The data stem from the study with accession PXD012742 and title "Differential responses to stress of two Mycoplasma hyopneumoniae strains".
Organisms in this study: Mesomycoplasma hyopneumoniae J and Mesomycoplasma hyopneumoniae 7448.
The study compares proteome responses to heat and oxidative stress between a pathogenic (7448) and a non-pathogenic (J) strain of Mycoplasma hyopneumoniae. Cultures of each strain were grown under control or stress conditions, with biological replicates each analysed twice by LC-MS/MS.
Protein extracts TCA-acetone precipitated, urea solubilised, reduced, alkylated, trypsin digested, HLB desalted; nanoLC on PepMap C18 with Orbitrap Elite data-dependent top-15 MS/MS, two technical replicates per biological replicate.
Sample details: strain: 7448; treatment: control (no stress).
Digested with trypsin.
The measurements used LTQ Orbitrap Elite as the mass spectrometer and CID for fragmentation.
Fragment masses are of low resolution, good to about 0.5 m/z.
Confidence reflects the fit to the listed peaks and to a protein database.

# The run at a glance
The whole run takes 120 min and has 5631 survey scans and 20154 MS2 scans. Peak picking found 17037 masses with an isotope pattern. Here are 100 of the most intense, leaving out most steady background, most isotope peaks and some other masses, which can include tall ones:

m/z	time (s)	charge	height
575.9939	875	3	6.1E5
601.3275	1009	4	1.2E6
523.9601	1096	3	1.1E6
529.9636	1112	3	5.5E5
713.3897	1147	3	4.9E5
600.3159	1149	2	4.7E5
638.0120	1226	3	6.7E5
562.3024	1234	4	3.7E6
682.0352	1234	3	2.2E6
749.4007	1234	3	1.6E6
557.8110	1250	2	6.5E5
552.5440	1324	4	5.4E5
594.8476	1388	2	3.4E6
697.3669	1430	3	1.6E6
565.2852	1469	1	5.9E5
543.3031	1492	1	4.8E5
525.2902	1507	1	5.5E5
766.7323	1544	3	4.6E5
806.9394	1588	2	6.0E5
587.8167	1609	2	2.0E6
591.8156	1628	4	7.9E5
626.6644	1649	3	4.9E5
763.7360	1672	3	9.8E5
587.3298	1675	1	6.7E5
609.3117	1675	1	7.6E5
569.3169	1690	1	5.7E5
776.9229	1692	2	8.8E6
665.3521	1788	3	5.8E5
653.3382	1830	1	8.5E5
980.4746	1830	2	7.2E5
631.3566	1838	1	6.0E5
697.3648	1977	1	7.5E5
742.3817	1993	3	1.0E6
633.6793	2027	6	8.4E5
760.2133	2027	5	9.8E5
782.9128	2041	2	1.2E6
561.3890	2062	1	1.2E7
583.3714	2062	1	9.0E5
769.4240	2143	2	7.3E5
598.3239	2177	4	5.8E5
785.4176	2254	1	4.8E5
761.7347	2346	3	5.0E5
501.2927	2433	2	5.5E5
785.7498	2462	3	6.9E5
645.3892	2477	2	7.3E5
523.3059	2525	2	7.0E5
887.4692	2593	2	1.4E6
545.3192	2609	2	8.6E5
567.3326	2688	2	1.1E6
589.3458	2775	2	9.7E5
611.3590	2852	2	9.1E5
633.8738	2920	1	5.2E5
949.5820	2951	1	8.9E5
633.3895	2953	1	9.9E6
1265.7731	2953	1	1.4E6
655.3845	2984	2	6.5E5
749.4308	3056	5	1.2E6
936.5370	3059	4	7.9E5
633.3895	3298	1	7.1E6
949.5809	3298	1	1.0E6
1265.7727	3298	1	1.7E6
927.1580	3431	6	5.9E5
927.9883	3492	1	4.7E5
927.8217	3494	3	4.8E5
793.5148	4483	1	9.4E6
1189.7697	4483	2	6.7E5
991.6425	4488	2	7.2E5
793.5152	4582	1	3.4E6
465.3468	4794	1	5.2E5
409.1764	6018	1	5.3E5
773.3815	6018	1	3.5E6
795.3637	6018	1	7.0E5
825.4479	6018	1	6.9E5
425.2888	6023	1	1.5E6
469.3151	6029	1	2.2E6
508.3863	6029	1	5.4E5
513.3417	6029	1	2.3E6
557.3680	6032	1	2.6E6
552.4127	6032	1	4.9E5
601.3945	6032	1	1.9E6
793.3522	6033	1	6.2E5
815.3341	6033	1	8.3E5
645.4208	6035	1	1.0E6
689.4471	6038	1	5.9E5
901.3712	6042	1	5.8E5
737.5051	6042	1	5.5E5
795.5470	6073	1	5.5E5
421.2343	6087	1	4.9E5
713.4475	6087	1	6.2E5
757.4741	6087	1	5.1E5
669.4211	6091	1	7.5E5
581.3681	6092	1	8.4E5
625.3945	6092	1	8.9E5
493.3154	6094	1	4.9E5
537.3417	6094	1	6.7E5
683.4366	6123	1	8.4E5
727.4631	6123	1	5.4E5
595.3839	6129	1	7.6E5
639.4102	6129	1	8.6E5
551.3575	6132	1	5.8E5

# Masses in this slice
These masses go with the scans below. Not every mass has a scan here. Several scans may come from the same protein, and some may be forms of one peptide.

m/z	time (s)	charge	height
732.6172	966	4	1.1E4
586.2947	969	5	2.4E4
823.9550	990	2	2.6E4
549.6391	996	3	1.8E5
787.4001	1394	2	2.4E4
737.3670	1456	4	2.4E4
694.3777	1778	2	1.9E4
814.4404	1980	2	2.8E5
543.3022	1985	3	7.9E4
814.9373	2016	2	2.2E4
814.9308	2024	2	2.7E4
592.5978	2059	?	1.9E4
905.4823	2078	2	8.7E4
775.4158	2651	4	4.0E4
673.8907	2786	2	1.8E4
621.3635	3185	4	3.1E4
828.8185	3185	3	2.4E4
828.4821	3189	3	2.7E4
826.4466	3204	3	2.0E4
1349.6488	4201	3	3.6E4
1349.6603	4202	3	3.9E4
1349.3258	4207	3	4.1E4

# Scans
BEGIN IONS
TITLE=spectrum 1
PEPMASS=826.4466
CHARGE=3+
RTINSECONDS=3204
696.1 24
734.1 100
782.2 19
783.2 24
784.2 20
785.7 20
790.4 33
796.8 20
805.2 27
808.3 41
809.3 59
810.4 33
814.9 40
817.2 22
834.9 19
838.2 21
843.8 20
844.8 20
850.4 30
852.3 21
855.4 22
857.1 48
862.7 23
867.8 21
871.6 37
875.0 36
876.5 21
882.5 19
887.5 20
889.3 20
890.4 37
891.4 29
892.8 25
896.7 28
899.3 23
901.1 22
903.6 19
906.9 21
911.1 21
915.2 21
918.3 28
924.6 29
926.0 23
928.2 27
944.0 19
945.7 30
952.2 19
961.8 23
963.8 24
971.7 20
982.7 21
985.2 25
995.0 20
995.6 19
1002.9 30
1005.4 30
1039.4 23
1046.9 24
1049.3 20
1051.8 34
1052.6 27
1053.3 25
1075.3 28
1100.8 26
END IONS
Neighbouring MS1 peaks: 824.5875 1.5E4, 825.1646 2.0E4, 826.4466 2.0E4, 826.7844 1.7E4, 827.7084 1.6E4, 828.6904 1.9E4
Ion assignments: no assignments
Hits: no reliable match

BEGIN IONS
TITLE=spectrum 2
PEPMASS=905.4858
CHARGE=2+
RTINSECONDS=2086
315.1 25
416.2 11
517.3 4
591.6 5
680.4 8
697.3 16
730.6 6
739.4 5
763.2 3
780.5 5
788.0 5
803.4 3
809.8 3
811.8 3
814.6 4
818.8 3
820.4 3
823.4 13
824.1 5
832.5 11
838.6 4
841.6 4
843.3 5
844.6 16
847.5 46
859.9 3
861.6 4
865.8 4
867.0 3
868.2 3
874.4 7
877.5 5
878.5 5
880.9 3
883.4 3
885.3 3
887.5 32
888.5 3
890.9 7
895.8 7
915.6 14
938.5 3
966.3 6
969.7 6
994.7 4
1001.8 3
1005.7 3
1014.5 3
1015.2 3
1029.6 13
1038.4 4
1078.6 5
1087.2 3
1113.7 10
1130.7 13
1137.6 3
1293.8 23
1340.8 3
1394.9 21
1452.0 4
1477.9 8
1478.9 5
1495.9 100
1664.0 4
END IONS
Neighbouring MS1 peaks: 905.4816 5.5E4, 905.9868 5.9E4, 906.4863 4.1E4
Ion assignments:
mz,ion
315.1,y(3)
416.2,y(4)
517.3,y(5)
697.3,b(6)
832.5,b(15)(2+)
844.6,b(7)
877.5,y(8)-H2O
878.5,y(8)-NH3
915.6,b(8)
1029.6,b(9)
1113.7,y(10) or b(10)-NH3
1130.7,b(10)
1293.8,b(11)
1340.8,y(12)
1394.9,b(12)
1477.9,b(13)-H2O
1495.9,b(13)
1664.0,b(15)
Hits: {"ISRLNLFANTYTTPAQ": "99%"}
Protein: Small ribosomal subunit protein bS20 (rpsT, Q4A8C0)

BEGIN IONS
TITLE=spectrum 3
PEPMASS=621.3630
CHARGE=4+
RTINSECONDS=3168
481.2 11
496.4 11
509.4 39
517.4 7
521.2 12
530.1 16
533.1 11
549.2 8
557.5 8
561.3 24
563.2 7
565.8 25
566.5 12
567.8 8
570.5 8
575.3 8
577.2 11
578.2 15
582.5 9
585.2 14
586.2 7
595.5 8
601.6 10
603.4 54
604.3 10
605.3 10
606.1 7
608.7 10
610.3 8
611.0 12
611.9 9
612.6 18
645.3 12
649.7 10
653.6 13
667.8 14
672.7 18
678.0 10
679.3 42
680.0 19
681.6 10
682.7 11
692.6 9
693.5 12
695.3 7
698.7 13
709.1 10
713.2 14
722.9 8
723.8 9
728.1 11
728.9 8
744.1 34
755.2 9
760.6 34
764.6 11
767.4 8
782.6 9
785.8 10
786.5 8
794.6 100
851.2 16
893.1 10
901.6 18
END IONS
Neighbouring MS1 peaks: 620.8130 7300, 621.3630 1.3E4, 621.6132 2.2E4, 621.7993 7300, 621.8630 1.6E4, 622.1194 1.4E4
Ion assignments:
mz,ion
509.4,y(9)(2+)
563.2,b(11)(2+)
567.8,y(15)(3+)
582.5,b(6)
679.3,y(12)(2+)
693.5,y(6)
744.1,y(13)(2+)
794.6,y(14)(2+)
851.2,y(15)(2+)
901.6,y(16)(2+)
Hits: {"GKPSVIVTITENILPNLKEFAAK": "90%"}
Protein: ATP-dependent 6-phosphofructokinase (pfkA, Q4A8Q3)

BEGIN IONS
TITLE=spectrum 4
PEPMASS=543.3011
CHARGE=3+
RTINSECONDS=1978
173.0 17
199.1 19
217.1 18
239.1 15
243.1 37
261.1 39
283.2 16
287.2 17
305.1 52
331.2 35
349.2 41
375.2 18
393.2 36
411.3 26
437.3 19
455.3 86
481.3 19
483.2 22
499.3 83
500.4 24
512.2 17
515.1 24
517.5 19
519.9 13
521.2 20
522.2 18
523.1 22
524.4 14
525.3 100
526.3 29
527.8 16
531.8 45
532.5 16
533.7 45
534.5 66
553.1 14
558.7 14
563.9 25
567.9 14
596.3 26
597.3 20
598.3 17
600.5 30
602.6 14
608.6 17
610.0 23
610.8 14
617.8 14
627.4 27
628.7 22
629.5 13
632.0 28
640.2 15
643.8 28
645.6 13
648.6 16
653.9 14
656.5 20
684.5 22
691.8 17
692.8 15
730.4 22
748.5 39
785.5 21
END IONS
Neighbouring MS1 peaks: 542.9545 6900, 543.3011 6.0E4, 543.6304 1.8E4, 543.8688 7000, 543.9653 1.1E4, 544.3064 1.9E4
Ion assignments:
mz,ion
199.1,b(2)-NH3
243.1,y(2)-H2O
261.1,y(2)
331.2,b(3)
375.2,y(3)
393.2,b(7)(2+)
525.3,b(5)-H2O
526.3,b(5)-H2O iso1
627.4,b(11)(2+)
684.5,b(12)(2+)
730.4,y(6)
748.5,b(13)(2+)
785.5,b(7)
Hits: {"TNDLVLEINKINQN": "99%"}
Protein: ATP-dependent 6-phosphofructokinase (pfkA, Q4A8Q3)

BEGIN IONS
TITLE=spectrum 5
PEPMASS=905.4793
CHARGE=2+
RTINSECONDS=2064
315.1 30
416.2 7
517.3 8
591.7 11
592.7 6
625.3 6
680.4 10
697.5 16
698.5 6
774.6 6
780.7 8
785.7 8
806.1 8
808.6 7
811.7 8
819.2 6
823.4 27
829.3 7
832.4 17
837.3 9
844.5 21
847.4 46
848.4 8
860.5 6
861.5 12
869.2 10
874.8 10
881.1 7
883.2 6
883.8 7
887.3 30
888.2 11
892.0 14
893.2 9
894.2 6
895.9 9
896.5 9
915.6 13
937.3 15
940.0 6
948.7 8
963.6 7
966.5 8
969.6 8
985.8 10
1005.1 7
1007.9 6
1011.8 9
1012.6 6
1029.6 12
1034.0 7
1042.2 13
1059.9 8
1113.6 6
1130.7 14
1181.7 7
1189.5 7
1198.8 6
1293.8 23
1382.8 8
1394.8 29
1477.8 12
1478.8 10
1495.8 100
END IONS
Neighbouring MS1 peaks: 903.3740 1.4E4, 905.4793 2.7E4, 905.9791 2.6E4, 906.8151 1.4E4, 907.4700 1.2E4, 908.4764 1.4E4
Same precursor as scan 2 and at about the same time. Recurring here: that scan's b(9), b(10), b(11), b(12), b(13), y(3), y(4) and y(5).
Ion assignments:
mz,ion
315.1,y(3)
416.2,y(4)
517.3,y(5)
680.4,y(6) or b(6)-NH3
697.5,b(6)
698.5,b(6) iso1
844.5,b(7)
896.5,precursor-H2O(2+)
915.6,b(8)
966.5,y(9)
1029.6,b(9)
1130.7,b(10)
1293.8,b(11)
1394.8,b(12)
1477.8,b(13)-H2O
1495.8,b(13)
Hits: {"ISRLNLFANTYTTPAQ": "99%"}
Protein: Small ribosomal subunit protein bS20 (rpsT, Q4A8C0)

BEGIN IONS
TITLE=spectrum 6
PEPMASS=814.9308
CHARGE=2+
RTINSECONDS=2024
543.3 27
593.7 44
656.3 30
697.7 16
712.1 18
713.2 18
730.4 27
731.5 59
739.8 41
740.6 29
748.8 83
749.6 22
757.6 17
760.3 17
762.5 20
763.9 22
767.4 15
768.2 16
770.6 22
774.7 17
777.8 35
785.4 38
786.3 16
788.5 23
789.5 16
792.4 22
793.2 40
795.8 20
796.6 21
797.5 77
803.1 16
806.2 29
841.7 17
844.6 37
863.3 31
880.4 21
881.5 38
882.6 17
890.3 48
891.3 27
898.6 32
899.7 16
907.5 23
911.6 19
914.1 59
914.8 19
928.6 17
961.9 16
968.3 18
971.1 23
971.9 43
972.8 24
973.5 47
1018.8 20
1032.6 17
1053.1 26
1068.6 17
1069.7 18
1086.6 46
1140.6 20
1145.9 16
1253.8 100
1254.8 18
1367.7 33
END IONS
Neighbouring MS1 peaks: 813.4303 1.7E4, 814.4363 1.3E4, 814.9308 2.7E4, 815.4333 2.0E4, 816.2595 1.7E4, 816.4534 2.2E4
Ion assignments:
mz,ion
543.3,b(5)
593.7,y(10)(2+)
656.3,b(6)
731.5,y(6)
767.4,b(7)-H2O
785.4,b(7)
786.3,b(7) iso1
806.2,precursor-H2O(2+)
844.6,y(7)
898.6,b(8)
899.7,b(8) iso1
973.5,y(8)
1068.6,y(9)-H2O
1086.6,y(9)
1140.6,b(10)
1253.8,b(11)
1254.8,b(11) iso1
1367.7,b(12)
Hits: {"TNDLVLEINKINQ(+0.98)N": "65%", "TNDLVLEINKINQN(+0.98)": "20%", "TNDLVLEINKIN(+0.98)QN": "10%"}
Protein: ATP-dependent 6-phosphofructokinase (pfkA, Q4A8Q3)

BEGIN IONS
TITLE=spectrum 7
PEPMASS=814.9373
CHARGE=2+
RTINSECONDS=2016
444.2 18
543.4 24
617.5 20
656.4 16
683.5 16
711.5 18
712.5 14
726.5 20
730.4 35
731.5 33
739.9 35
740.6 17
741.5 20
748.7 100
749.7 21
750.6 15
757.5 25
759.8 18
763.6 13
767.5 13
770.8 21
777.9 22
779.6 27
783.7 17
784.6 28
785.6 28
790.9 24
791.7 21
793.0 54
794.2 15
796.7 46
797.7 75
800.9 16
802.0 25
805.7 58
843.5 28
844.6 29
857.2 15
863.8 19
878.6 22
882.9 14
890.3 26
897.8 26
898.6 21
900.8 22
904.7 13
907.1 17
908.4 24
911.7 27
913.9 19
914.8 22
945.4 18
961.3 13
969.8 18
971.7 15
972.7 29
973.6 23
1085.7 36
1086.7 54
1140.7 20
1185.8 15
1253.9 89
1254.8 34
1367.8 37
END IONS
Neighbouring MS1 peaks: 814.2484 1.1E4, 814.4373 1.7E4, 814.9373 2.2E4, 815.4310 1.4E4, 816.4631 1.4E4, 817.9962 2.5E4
Ion assignments:
mz,ion
444.2,b(4)
543.4,b(5)
617.5,y(5)
656.4,b(6)
731.5,y(6)
757.5,a(7)
767.5,b(7)-H2O
785.6,b(7)
805.7,precursor-H2O(2+)
844.6,y(7)
973.6,y(8)
1086.7,y(9)
1140.7,b(10)
1185.8,y(10)
1253.9,b(11)
1254.8,b(11) iso1
1367.8,b(12)
Hits: {"TNDLVLEINKINQ(+0.98)N": "40%", "TNDLVLEINKINQN picked at isotope +1": "30%", "TNDLVLEINKINQN(+0.98)": "25%", "TNDLVLEINKIN(+0.98)QN": "5%"}
Protein: ATP-dependent 6-phosphofructokinase (pfkA, Q4A8Q3)

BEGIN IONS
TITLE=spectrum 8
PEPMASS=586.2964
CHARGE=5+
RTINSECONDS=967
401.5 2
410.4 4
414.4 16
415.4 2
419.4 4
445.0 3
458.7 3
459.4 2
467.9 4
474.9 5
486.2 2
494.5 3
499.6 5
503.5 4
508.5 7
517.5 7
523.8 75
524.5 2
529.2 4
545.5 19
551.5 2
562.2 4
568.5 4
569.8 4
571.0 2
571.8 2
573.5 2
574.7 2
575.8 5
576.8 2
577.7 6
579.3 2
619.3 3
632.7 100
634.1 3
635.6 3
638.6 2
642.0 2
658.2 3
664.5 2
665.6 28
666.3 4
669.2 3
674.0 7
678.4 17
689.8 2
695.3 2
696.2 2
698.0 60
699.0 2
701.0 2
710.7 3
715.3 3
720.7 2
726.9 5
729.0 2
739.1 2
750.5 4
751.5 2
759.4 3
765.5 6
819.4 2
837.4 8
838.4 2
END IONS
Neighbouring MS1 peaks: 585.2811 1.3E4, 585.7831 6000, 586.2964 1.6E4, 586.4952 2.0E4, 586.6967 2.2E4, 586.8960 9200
Ion assignments:
mz,ion
414.4,y(7)(2+)
632.7,y(16)(3+)
665.6,y(17)(3+)
698.0,y(18)(3+)
837.4,b(8)
838.4,b(8) iso1
Hits: {"AFKNSSDSPVFYQNGTKNDPLRQSAR": "90%"}
Protein: High affinity transport system protein (MHP7448_0360, Q4A808)

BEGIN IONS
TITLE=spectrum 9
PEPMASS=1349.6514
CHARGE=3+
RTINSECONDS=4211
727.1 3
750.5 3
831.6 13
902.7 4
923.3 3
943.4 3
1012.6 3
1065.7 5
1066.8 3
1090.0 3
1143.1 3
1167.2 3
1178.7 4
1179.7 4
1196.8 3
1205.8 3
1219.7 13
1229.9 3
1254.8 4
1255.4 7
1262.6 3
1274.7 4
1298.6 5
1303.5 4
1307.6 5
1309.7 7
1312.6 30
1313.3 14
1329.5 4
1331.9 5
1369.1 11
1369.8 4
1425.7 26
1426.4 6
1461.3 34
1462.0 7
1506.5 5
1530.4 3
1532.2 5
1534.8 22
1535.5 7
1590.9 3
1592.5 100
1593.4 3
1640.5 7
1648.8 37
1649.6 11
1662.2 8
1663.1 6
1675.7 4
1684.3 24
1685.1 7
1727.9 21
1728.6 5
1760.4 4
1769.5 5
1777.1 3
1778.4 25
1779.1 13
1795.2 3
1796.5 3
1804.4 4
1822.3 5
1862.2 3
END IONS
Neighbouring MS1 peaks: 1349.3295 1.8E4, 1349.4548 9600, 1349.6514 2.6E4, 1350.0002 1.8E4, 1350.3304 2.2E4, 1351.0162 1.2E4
Ion assignments:
mz,ion
750.5,b(8)
1178.7,b(12)-H2O
1196.8,b(12)
1219.7,y(21)(2+)
1255.4,y(22)(2+)
1309.7,b(13)
1312.6,y(23)(2+)
1461.3,y(26)(2+)
1534.8,y(27)(2+)
1590.9,b(16)-H2O
1592.5,y(28)(2+)
1648.8,y(29)(2+)
1684.3,y(30)(2+)
1727.9,y(31)(2+)
1778.4,y(32)(2+) or y(15)
1822.3,y(33)(2+)
Hits: {"SSDNSTSAIDFAIIDATTTIEDDPEKELYN(+0.98)GLQTLTR picked at isotope +1": "90%"}
Protein: High affinity transport system protein (MHP7448_0360, Q4A808)

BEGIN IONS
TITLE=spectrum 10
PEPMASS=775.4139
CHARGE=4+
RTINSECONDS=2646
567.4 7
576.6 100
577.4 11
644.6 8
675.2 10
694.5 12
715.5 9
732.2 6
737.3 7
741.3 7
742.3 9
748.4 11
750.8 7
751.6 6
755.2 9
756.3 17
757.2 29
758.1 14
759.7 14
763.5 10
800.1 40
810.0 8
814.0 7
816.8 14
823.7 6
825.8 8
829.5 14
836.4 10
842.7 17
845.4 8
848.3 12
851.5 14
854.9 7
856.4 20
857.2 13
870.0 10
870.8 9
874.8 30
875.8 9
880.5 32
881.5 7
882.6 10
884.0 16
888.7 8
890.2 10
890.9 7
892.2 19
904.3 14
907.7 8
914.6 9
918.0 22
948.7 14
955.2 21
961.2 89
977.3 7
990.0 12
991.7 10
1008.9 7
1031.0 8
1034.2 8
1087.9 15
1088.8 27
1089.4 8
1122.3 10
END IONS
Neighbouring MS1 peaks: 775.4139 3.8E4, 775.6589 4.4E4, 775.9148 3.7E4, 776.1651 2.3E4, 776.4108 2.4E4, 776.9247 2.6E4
Ion assignments:
mz,ion
694.5,y(6) or b(13)(2+)
750.8,b(14)(2+)
800.1,y(14)(2+)
856.4,y(15)(2+)
880.5,y(24)(3+)
892.2,y(16)(2+)
948.7,y(17)(2+)
961.2,y(26)(3+) or b(26)(3+)
977.3,y(18)(2+)
990.0,b(18)(2+)
Hits: {"AM(+15.99)ELINQDKSGLAISYLDGKIQTFDIAK": "99%"}
Protein: ATP-dependent 6-phosphofructokinase (pfkA, Q4A8Q3)

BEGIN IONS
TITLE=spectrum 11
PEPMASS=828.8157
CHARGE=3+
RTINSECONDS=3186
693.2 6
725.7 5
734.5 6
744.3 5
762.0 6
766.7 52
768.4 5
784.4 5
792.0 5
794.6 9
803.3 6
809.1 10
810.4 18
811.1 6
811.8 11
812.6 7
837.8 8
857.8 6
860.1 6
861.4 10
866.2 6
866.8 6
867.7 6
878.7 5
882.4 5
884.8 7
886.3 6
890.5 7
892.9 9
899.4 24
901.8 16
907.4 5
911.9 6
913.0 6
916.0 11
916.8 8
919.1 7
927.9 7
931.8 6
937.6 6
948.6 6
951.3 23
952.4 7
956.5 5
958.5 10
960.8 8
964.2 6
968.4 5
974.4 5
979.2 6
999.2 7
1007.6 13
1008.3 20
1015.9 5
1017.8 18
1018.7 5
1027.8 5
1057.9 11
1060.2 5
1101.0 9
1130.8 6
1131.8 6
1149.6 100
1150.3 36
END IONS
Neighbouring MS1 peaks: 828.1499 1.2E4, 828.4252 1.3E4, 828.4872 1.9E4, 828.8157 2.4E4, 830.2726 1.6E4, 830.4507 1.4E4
Ion assignments:
mz,ion
766.7,y(21)(3+)
901.8,y(16)(2+)
951.3,b(18)-H2O(2+) or y(17)(2+)
1008.3,y(18)(2+)
1017.8,y(9)
1018.7,y(9) iso1
1057.9,y(19)(2+)
1101.0,y(20)(2+)
1130.8,y(10)
1149.6,y(21)(2+)
Hits: {"GKPSVIVTITEN(+0.98)ILPNLKEFAAK picked at isotope +1": "55%", "GKPSVIVTITENILPNLKEFAAK picked at isotope +2": "10%", "GKPSVIVTITENILPN(+0.98)LKEFAAK picked at isotope +1": "5%", "none of these": "30%"}
Protein: ATP-dependent 6-phosphofructokinase (pfkA, Q4A8Q3), if the peptide is right

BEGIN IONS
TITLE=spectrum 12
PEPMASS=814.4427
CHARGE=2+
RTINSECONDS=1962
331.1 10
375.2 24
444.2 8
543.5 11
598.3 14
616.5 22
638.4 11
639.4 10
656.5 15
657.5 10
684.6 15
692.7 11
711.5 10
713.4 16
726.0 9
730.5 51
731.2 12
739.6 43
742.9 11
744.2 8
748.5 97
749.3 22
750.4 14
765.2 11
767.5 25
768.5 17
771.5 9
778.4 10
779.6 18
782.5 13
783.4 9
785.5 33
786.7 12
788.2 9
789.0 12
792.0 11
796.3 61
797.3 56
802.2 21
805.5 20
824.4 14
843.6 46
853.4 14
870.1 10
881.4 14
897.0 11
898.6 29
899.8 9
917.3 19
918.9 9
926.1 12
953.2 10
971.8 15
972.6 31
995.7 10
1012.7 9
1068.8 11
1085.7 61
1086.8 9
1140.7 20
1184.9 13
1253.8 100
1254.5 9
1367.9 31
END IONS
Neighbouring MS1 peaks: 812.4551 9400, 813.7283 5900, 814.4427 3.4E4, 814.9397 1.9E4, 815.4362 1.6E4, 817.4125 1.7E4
Same neutral mass as scan 4, in a different charge state and at about the same time. The peaks in common include that scan's b(3), b(7), b(12)(2+), b(13)(2+), y(3) and y(6).
Ion assignments:
mz,ion
331.1,b(3)
375.2,y(3)
444.2,b(4)
543.5,y(9)(2+) or b(5)
598.3,y(5)-H2O
616.5,y(5)
638.4,b(6)-H2O
656.5,b(6)
684.6,b(12)(2+)
713.4,y(6)-NH3
730.5,y(6)
748.5,b(13)(2+)
767.5,b(7)-H2O
785.5,b(7)
805.5,precursor-H2O(2+)
843.6,y(7)
898.6,b(8)
899.8,b(8) iso1
972.6,y(8)
995.7,b(9)-NH3
1012.7,b(9)
1085.7,y(9)
1086.8,y(9) iso1
1140.7,b(10)
1184.9,y(10)
1253.8,b(11)
1367.9,b(12)
Hits: {"TNDLVLEINKINQN": "99%"}
Protein: ATP-dependent 6-phosphofructokinase (pfkA, Q4A8Q3)

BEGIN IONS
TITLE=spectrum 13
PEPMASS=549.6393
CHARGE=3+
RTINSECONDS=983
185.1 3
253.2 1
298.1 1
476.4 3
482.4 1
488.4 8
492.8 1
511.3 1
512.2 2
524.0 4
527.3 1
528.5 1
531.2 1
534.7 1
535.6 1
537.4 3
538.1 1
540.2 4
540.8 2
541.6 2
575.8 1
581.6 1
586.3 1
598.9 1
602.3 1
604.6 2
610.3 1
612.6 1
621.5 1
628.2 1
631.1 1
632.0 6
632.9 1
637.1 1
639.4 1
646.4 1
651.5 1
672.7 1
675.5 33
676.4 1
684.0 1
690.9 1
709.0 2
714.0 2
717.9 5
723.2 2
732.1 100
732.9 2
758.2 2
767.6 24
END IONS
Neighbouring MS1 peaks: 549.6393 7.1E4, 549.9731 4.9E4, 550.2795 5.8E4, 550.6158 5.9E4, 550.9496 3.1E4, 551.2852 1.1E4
Ion assignments:
mz,ion
185.1,b(2)
512.2,y(15)(3+)
524.0,y(10)(2+)
632.0,y(12)(2+)
675.5,y(13)(2+)
732.1,y(14)(2+)
767.6,y(15)(2+)
Hits: {"IAISTDASNKSDLIAK": "99%"}
Protein: Small ribosomal subunit protein bS20 (rpsT, Q4A8C0)

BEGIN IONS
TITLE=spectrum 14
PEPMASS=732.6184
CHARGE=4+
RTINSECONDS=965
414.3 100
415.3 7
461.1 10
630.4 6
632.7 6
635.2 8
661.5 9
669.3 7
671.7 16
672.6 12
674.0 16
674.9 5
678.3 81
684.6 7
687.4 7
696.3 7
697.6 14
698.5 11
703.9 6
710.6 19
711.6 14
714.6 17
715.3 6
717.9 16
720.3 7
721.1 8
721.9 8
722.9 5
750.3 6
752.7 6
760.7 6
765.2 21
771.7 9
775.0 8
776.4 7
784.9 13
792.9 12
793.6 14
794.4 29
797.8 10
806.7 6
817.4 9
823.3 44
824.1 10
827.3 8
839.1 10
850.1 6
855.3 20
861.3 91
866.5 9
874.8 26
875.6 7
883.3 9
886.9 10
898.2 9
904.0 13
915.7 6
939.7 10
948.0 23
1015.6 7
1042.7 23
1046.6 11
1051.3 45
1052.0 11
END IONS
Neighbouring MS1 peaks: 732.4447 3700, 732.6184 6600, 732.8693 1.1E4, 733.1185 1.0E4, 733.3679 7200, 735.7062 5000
Ion assignments:
mz,ion
414.3,y(7)(2+)
461.1,y(4) or b(4)
635.2,b(6)
750.3,b(7)
792.9,y(14)(2+)
793.6,b(14)(2+)
823.3,y(22)(3+) or b(22)(3+)
827.3,y(7)
861.3,y(23)(3+)
874.8,y(15)(2+)
904.0,y(24)(3+)
948.0,y(16)(2+)
1015.6,b(10)-H2O
1051.3,b(19)(2+)
Hits: {"AFKNSSDSPVFYQNGTKNDPLRQSAR": "99%"}
Protein: High affinity transport system protein (MHP7448_0360, Q4A808)

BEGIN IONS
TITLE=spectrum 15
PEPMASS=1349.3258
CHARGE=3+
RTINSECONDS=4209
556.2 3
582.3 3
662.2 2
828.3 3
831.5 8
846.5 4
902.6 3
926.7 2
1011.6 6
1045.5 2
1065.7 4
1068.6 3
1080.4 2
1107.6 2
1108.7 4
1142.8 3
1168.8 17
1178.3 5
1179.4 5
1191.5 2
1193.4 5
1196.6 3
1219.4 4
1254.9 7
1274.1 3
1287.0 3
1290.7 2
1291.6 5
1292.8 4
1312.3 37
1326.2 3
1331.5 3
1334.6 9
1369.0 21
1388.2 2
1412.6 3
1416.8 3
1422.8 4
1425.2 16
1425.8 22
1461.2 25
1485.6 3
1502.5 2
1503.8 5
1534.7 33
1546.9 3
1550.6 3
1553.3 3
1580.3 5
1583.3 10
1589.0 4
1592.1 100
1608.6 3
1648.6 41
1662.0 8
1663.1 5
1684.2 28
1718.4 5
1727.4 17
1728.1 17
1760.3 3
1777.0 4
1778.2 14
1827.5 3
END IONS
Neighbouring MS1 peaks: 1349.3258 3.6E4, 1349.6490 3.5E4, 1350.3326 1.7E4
Ion assignments:
mz,ion
662.2,b(7)-NH3
902.6,y(8)
1065.7,y(9)
1068.6,b(21)-H2O(2+)
1107.6,b(11)-H2O
1168.8,y(20)(2+)
1196.6,b(12)
1254.9,y(22)(2+)
1290.7,y(11)-NH3
1291.6,b(13)-H2O
1292.8,b(13)-H2O iso1
1312.3,y(23)(2+)
1369.0,y(24)(2+)
1422.8,b(14)
1425.2,y(25)(2+) or b(27)-H2O(2+)
1461.2,y(26)(2+)
1534.7,y(27)(2+)
1546.9,y(13)-H2O
1592.1,y(28)(2+)
1608.6,b(16)
1648.6,y(29)(2+)
1662.0,y(14)
1663.1,y(14) iso1
1684.2,y(30)(2+)
1727.4,y(31)(2+)
1777.0,y(15)
1778.2,y(32)(2+) or b(33)(2+)
Hits: {"SSDNSTSAIDFAIIDATTTIEDDPEKELYNGLQTLTR picked at isotope +1": "90%"}
Protein: High affinity transport system protein (MHP7448_0360, Q4A808)

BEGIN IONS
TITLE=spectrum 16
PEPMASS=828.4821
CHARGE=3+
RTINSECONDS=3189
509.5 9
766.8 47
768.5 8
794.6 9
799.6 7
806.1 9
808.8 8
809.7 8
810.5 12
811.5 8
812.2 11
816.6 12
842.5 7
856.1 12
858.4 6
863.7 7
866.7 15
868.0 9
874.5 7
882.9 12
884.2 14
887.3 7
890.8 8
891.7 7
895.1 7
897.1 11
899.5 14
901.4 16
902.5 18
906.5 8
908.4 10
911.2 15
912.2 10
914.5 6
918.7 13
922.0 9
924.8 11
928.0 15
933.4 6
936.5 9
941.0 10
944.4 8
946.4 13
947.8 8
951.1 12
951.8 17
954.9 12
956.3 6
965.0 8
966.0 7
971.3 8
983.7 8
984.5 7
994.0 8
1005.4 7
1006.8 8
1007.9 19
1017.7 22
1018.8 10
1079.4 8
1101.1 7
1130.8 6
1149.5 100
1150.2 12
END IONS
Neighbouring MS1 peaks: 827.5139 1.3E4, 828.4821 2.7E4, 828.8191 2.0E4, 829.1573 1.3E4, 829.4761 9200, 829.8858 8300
Ion assignments:
mz,ion
509.5,y(9)(2+)
766.8,y(21)(3+)
794.6,y(14)(2+)
901.4,y(16)(2+)
902.5,y(8)-H2O
1007.9,y(18)(2+)
1017.7,y(9)
1018.8,y(9) iso1
1130.8,y(10)
1149.5,y(21)(2+)
Hits: {"GKPSVIVTITENILPNLKEFAAK picked at isotope +1": "50%", "GKPSVIVTITEN(+0.98)ILPNLKEFAAK": "20%", "none of these": "30%"}
Protein: ATP-dependent 6-phosphofructokinase (pfkA, Q4A8Q3), if the peptide is right

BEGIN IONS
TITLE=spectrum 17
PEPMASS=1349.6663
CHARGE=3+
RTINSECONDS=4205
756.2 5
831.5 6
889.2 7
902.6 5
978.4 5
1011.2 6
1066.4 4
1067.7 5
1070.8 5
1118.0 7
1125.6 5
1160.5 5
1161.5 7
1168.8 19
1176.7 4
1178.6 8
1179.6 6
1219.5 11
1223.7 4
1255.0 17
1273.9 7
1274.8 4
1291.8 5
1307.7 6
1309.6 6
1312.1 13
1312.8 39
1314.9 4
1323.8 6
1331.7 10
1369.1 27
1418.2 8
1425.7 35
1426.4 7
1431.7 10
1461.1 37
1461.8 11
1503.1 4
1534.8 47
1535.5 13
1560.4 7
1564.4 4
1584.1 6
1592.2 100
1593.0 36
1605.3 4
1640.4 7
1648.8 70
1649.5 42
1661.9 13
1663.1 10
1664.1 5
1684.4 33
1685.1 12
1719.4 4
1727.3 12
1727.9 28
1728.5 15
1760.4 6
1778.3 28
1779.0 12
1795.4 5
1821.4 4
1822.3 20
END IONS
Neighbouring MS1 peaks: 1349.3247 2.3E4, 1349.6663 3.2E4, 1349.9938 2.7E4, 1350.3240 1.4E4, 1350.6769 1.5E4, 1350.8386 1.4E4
Ion assignments:
mz,ion
978.4,b(10)
1066.4,y(9)
1125.6,b(11)
1178.6,b(12)-H2O
1219.5,y(21)(2+)
1255.0,y(22)(2+)
1309.6,b(13)
1312.8,y(23)(2+)
1369.1,y(24)(2+)
1425.7,y(25)(2+)
1461.1,y(26)(2+)
1534.8,y(27)(2+)
1592.2,y(28)(2+)
1648.8,y(29)(2+)
1684.4,y(30)(2+)
1727.9,y(31)(2+)
1778.3,y(32)(2+)
1822.3,y(33)(2+)
Hits: {"SSDNSTSAIDFAIIDATTTIEDDPEKELYN(+0.98)GLQTLTR picked at isotope +1": "85%", "none of these": "15%"}
Protein: High affinity transport system protein (MHP7448_0360, Q4A808)

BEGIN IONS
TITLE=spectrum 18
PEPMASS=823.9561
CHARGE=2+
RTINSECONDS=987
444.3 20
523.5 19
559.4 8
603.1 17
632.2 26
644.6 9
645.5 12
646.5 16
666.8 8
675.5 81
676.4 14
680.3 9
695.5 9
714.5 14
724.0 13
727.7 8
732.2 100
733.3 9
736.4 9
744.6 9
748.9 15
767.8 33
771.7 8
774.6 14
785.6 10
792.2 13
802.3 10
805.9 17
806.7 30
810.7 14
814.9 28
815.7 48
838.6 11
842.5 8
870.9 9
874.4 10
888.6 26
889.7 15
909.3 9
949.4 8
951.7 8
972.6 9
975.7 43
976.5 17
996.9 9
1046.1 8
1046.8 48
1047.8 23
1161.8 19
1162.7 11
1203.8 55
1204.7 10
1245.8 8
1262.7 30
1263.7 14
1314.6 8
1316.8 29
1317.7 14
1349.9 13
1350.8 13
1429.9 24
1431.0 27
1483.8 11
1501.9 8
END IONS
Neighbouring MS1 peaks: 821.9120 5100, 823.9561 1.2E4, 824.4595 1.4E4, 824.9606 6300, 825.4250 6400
Same neutral mass as scan 13, in a different charge state and at about the same time. The peaks in common include that scan's y(12)(2+), y(13)(2+), y(14)(2+) and y(15)(2+).
Ion assignments:
mz,ion
444.3,y(4)
559.4,y(5)
632.2,y(12)(2+)
646.5,y(6)
675.5,y(13)(2+)
732.2,y(14)(2+)
767.8,y(15)(2+)
774.6,y(7)
888.6,y(8)
889.7,y(8) iso1
975.7,y(9)
976.5,y(9) iso1
1046.8,y(10)
1047.8,y(10) iso1
1161.8,y(11)
1162.7,y(11) iso1
1203.8,b(12)
1204.7,b(12) iso1
1245.8,y(12)-NH3
1262.7,y(12)
1263.7,y(12) iso1
1316.8,b(13)
1317.7,b(13) iso1
1349.9,y(13)
1350.8,y(13) iso1
1429.9,b(14)
Hits: {"IAISTDASNKSDLIAK": "99%"}
Protein: Small ribosomal subunit protein bS20 (rpsT, Q4A8C0)

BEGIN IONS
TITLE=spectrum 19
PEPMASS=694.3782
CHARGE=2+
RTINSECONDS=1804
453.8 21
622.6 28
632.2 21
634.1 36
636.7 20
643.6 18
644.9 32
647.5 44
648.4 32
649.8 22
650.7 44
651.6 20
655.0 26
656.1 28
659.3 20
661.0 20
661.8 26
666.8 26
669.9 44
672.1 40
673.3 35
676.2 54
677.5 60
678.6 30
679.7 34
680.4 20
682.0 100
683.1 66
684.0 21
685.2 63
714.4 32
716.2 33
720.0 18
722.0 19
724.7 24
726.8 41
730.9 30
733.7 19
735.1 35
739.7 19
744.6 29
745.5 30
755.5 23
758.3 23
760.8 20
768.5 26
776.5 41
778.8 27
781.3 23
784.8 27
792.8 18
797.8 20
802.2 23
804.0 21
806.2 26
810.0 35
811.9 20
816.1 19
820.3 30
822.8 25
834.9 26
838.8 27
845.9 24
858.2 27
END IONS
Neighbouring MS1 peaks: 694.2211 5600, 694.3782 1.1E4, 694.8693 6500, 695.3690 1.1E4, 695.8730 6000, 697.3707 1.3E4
Ion assignments: no assignments
Hits: unidentified

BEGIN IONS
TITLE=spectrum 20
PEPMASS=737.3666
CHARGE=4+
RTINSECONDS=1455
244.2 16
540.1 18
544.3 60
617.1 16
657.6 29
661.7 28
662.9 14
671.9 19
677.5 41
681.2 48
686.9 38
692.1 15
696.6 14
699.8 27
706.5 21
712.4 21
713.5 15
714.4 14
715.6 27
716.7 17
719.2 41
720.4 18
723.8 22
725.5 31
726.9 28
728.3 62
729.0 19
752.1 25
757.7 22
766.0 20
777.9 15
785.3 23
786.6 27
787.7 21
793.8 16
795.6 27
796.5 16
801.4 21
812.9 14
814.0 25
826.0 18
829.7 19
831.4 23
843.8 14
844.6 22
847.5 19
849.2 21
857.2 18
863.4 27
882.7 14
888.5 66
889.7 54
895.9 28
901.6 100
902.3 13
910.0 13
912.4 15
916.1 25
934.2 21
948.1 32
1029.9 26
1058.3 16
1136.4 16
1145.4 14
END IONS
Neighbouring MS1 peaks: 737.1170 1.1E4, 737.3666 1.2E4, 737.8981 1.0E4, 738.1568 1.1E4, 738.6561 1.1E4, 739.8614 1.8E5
Ion assignments:
mz,ion
244.2,y(2)
544.3,y(5)
657.6,y(6)
686.9,b(17)(3+)
715.6,b(6)
716.7,b(6) iso1
831.4,y(8)
888.5,y(9)
901.6,b(24)(3+)
912.4,b(15)(2+)
916.1,y(24)(3+)
934.2,y(17)(2+) or b(25)(3+)
948.1,b(16)(2+)
1029.9,b(17)(2+)
1058.3,b(18)(2+)
1145.4,b(20)(2+)
Hits: {"SLNEDRINHPDKYLQAYGSSIGQDPK picked at isotope +1": "65%", "SLNEDRINHPDKYLQ(+0.98)AYGSSIGQDPK": "5%", "SLN(+0.98)EDRINHPDKYLQAYGSSIGQDPK": "5%", "SLNEDRIN(+0.98)HPDKYLQAYGSSIGQDPK": "5%", "none of these": "20%"}
Protein: High affinity transport system protein (MHP7448_0360, Q4A808), if the peptide is right

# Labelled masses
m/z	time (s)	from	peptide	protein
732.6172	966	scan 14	AFKNSSDSPVFYQNGTKNDPLRQSAR	High affinity transport system protein (Q4A808)
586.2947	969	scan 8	AFKNSSDSPVFYQNGTKNDPLRQSAR	High affinity transport system protein (Q4A808)
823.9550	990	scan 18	IAISTDASNKSDLIAK	rpsT
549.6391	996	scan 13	IAISTDASNKSDLIAK	rpsT
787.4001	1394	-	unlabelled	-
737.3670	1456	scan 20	SLNEDRINHPDKYLQAYGSSIGQDPK picked at isotope +1 (uncertain)	High affinity transport system protein (Q4A808), if the peptide is right
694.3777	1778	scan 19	unlabelled	-
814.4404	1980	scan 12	TNDLVLEINKINQN	pfkA
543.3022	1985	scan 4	TNDLVLEINKINQN	pfkA
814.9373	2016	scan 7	TNDLVLEINKINQ(+0.98)N (modification uncertain)	pfkA
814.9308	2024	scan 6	TNDLVLEINKINQ(+0.98)N (site uncertain)	pfkA
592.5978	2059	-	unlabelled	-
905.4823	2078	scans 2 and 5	ISRLNLFANTYTTPAQ	rpsT
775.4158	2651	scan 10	AM(+15.99)ELINQDKSGLAISYLDGKIQTFDIAK	pfkA
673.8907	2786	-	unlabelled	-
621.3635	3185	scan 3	GKPSVIVTITENILPNLKEFAAK	pfkA
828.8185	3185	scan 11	GKPSVIVTITEN(+0.98)ILPNLKEFAAK picked at isotope +1 (uncertain)	pfkA, if the peptide is right
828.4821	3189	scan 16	GKPSVIVTITENILPNLKEFAAK picked at isotope +1 (uncertain)	pfkA, if the peptide is right
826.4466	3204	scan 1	unlabelled	-
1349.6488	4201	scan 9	SSDNSTSAIDFAIIDATTTIEDDPEKELYN(+0.98)GLQTLTR picked at isotope +1	High affinity transport system protein (Q4A808)
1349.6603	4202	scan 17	SSDNSTSAIDFAIIDATTTIEDDPEKELYN(+0.98)GLQTLTR picked at isotope +1	High affinity transport system protein (Q4A808)
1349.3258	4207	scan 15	SSDNSTSAIDFAIIDATTTIEDDPEKELYNGLQTLTR picked at isotope +1	High affinity transport system protein (Q4A808)

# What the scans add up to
- Scans 2, 5, 13 and 18: 2 peptides of Small ribosomal subunit protein bS20 (rpsT, Q4A8C0). These scans cover residues 37-52 and 75-90 of its 90 residues.
- Scans 3, 4, 6, 7, 10 and 12: 3 peptides of ATP-dependent 6-phosphofructokinase (pfkA, Q4A8Q3). These scans cover residues 213-235, 273-300 and 309-322 of its 322 residues. Scans 11 and 16 may belong here too.
- Scans 8, 9, 14, 15 and 17: 2 peptides of High affinity transport system protein (MHP7448_0360, Q4A808). These scans cover residues 124-186 of its 421 residues. Scan 20 may belong here too.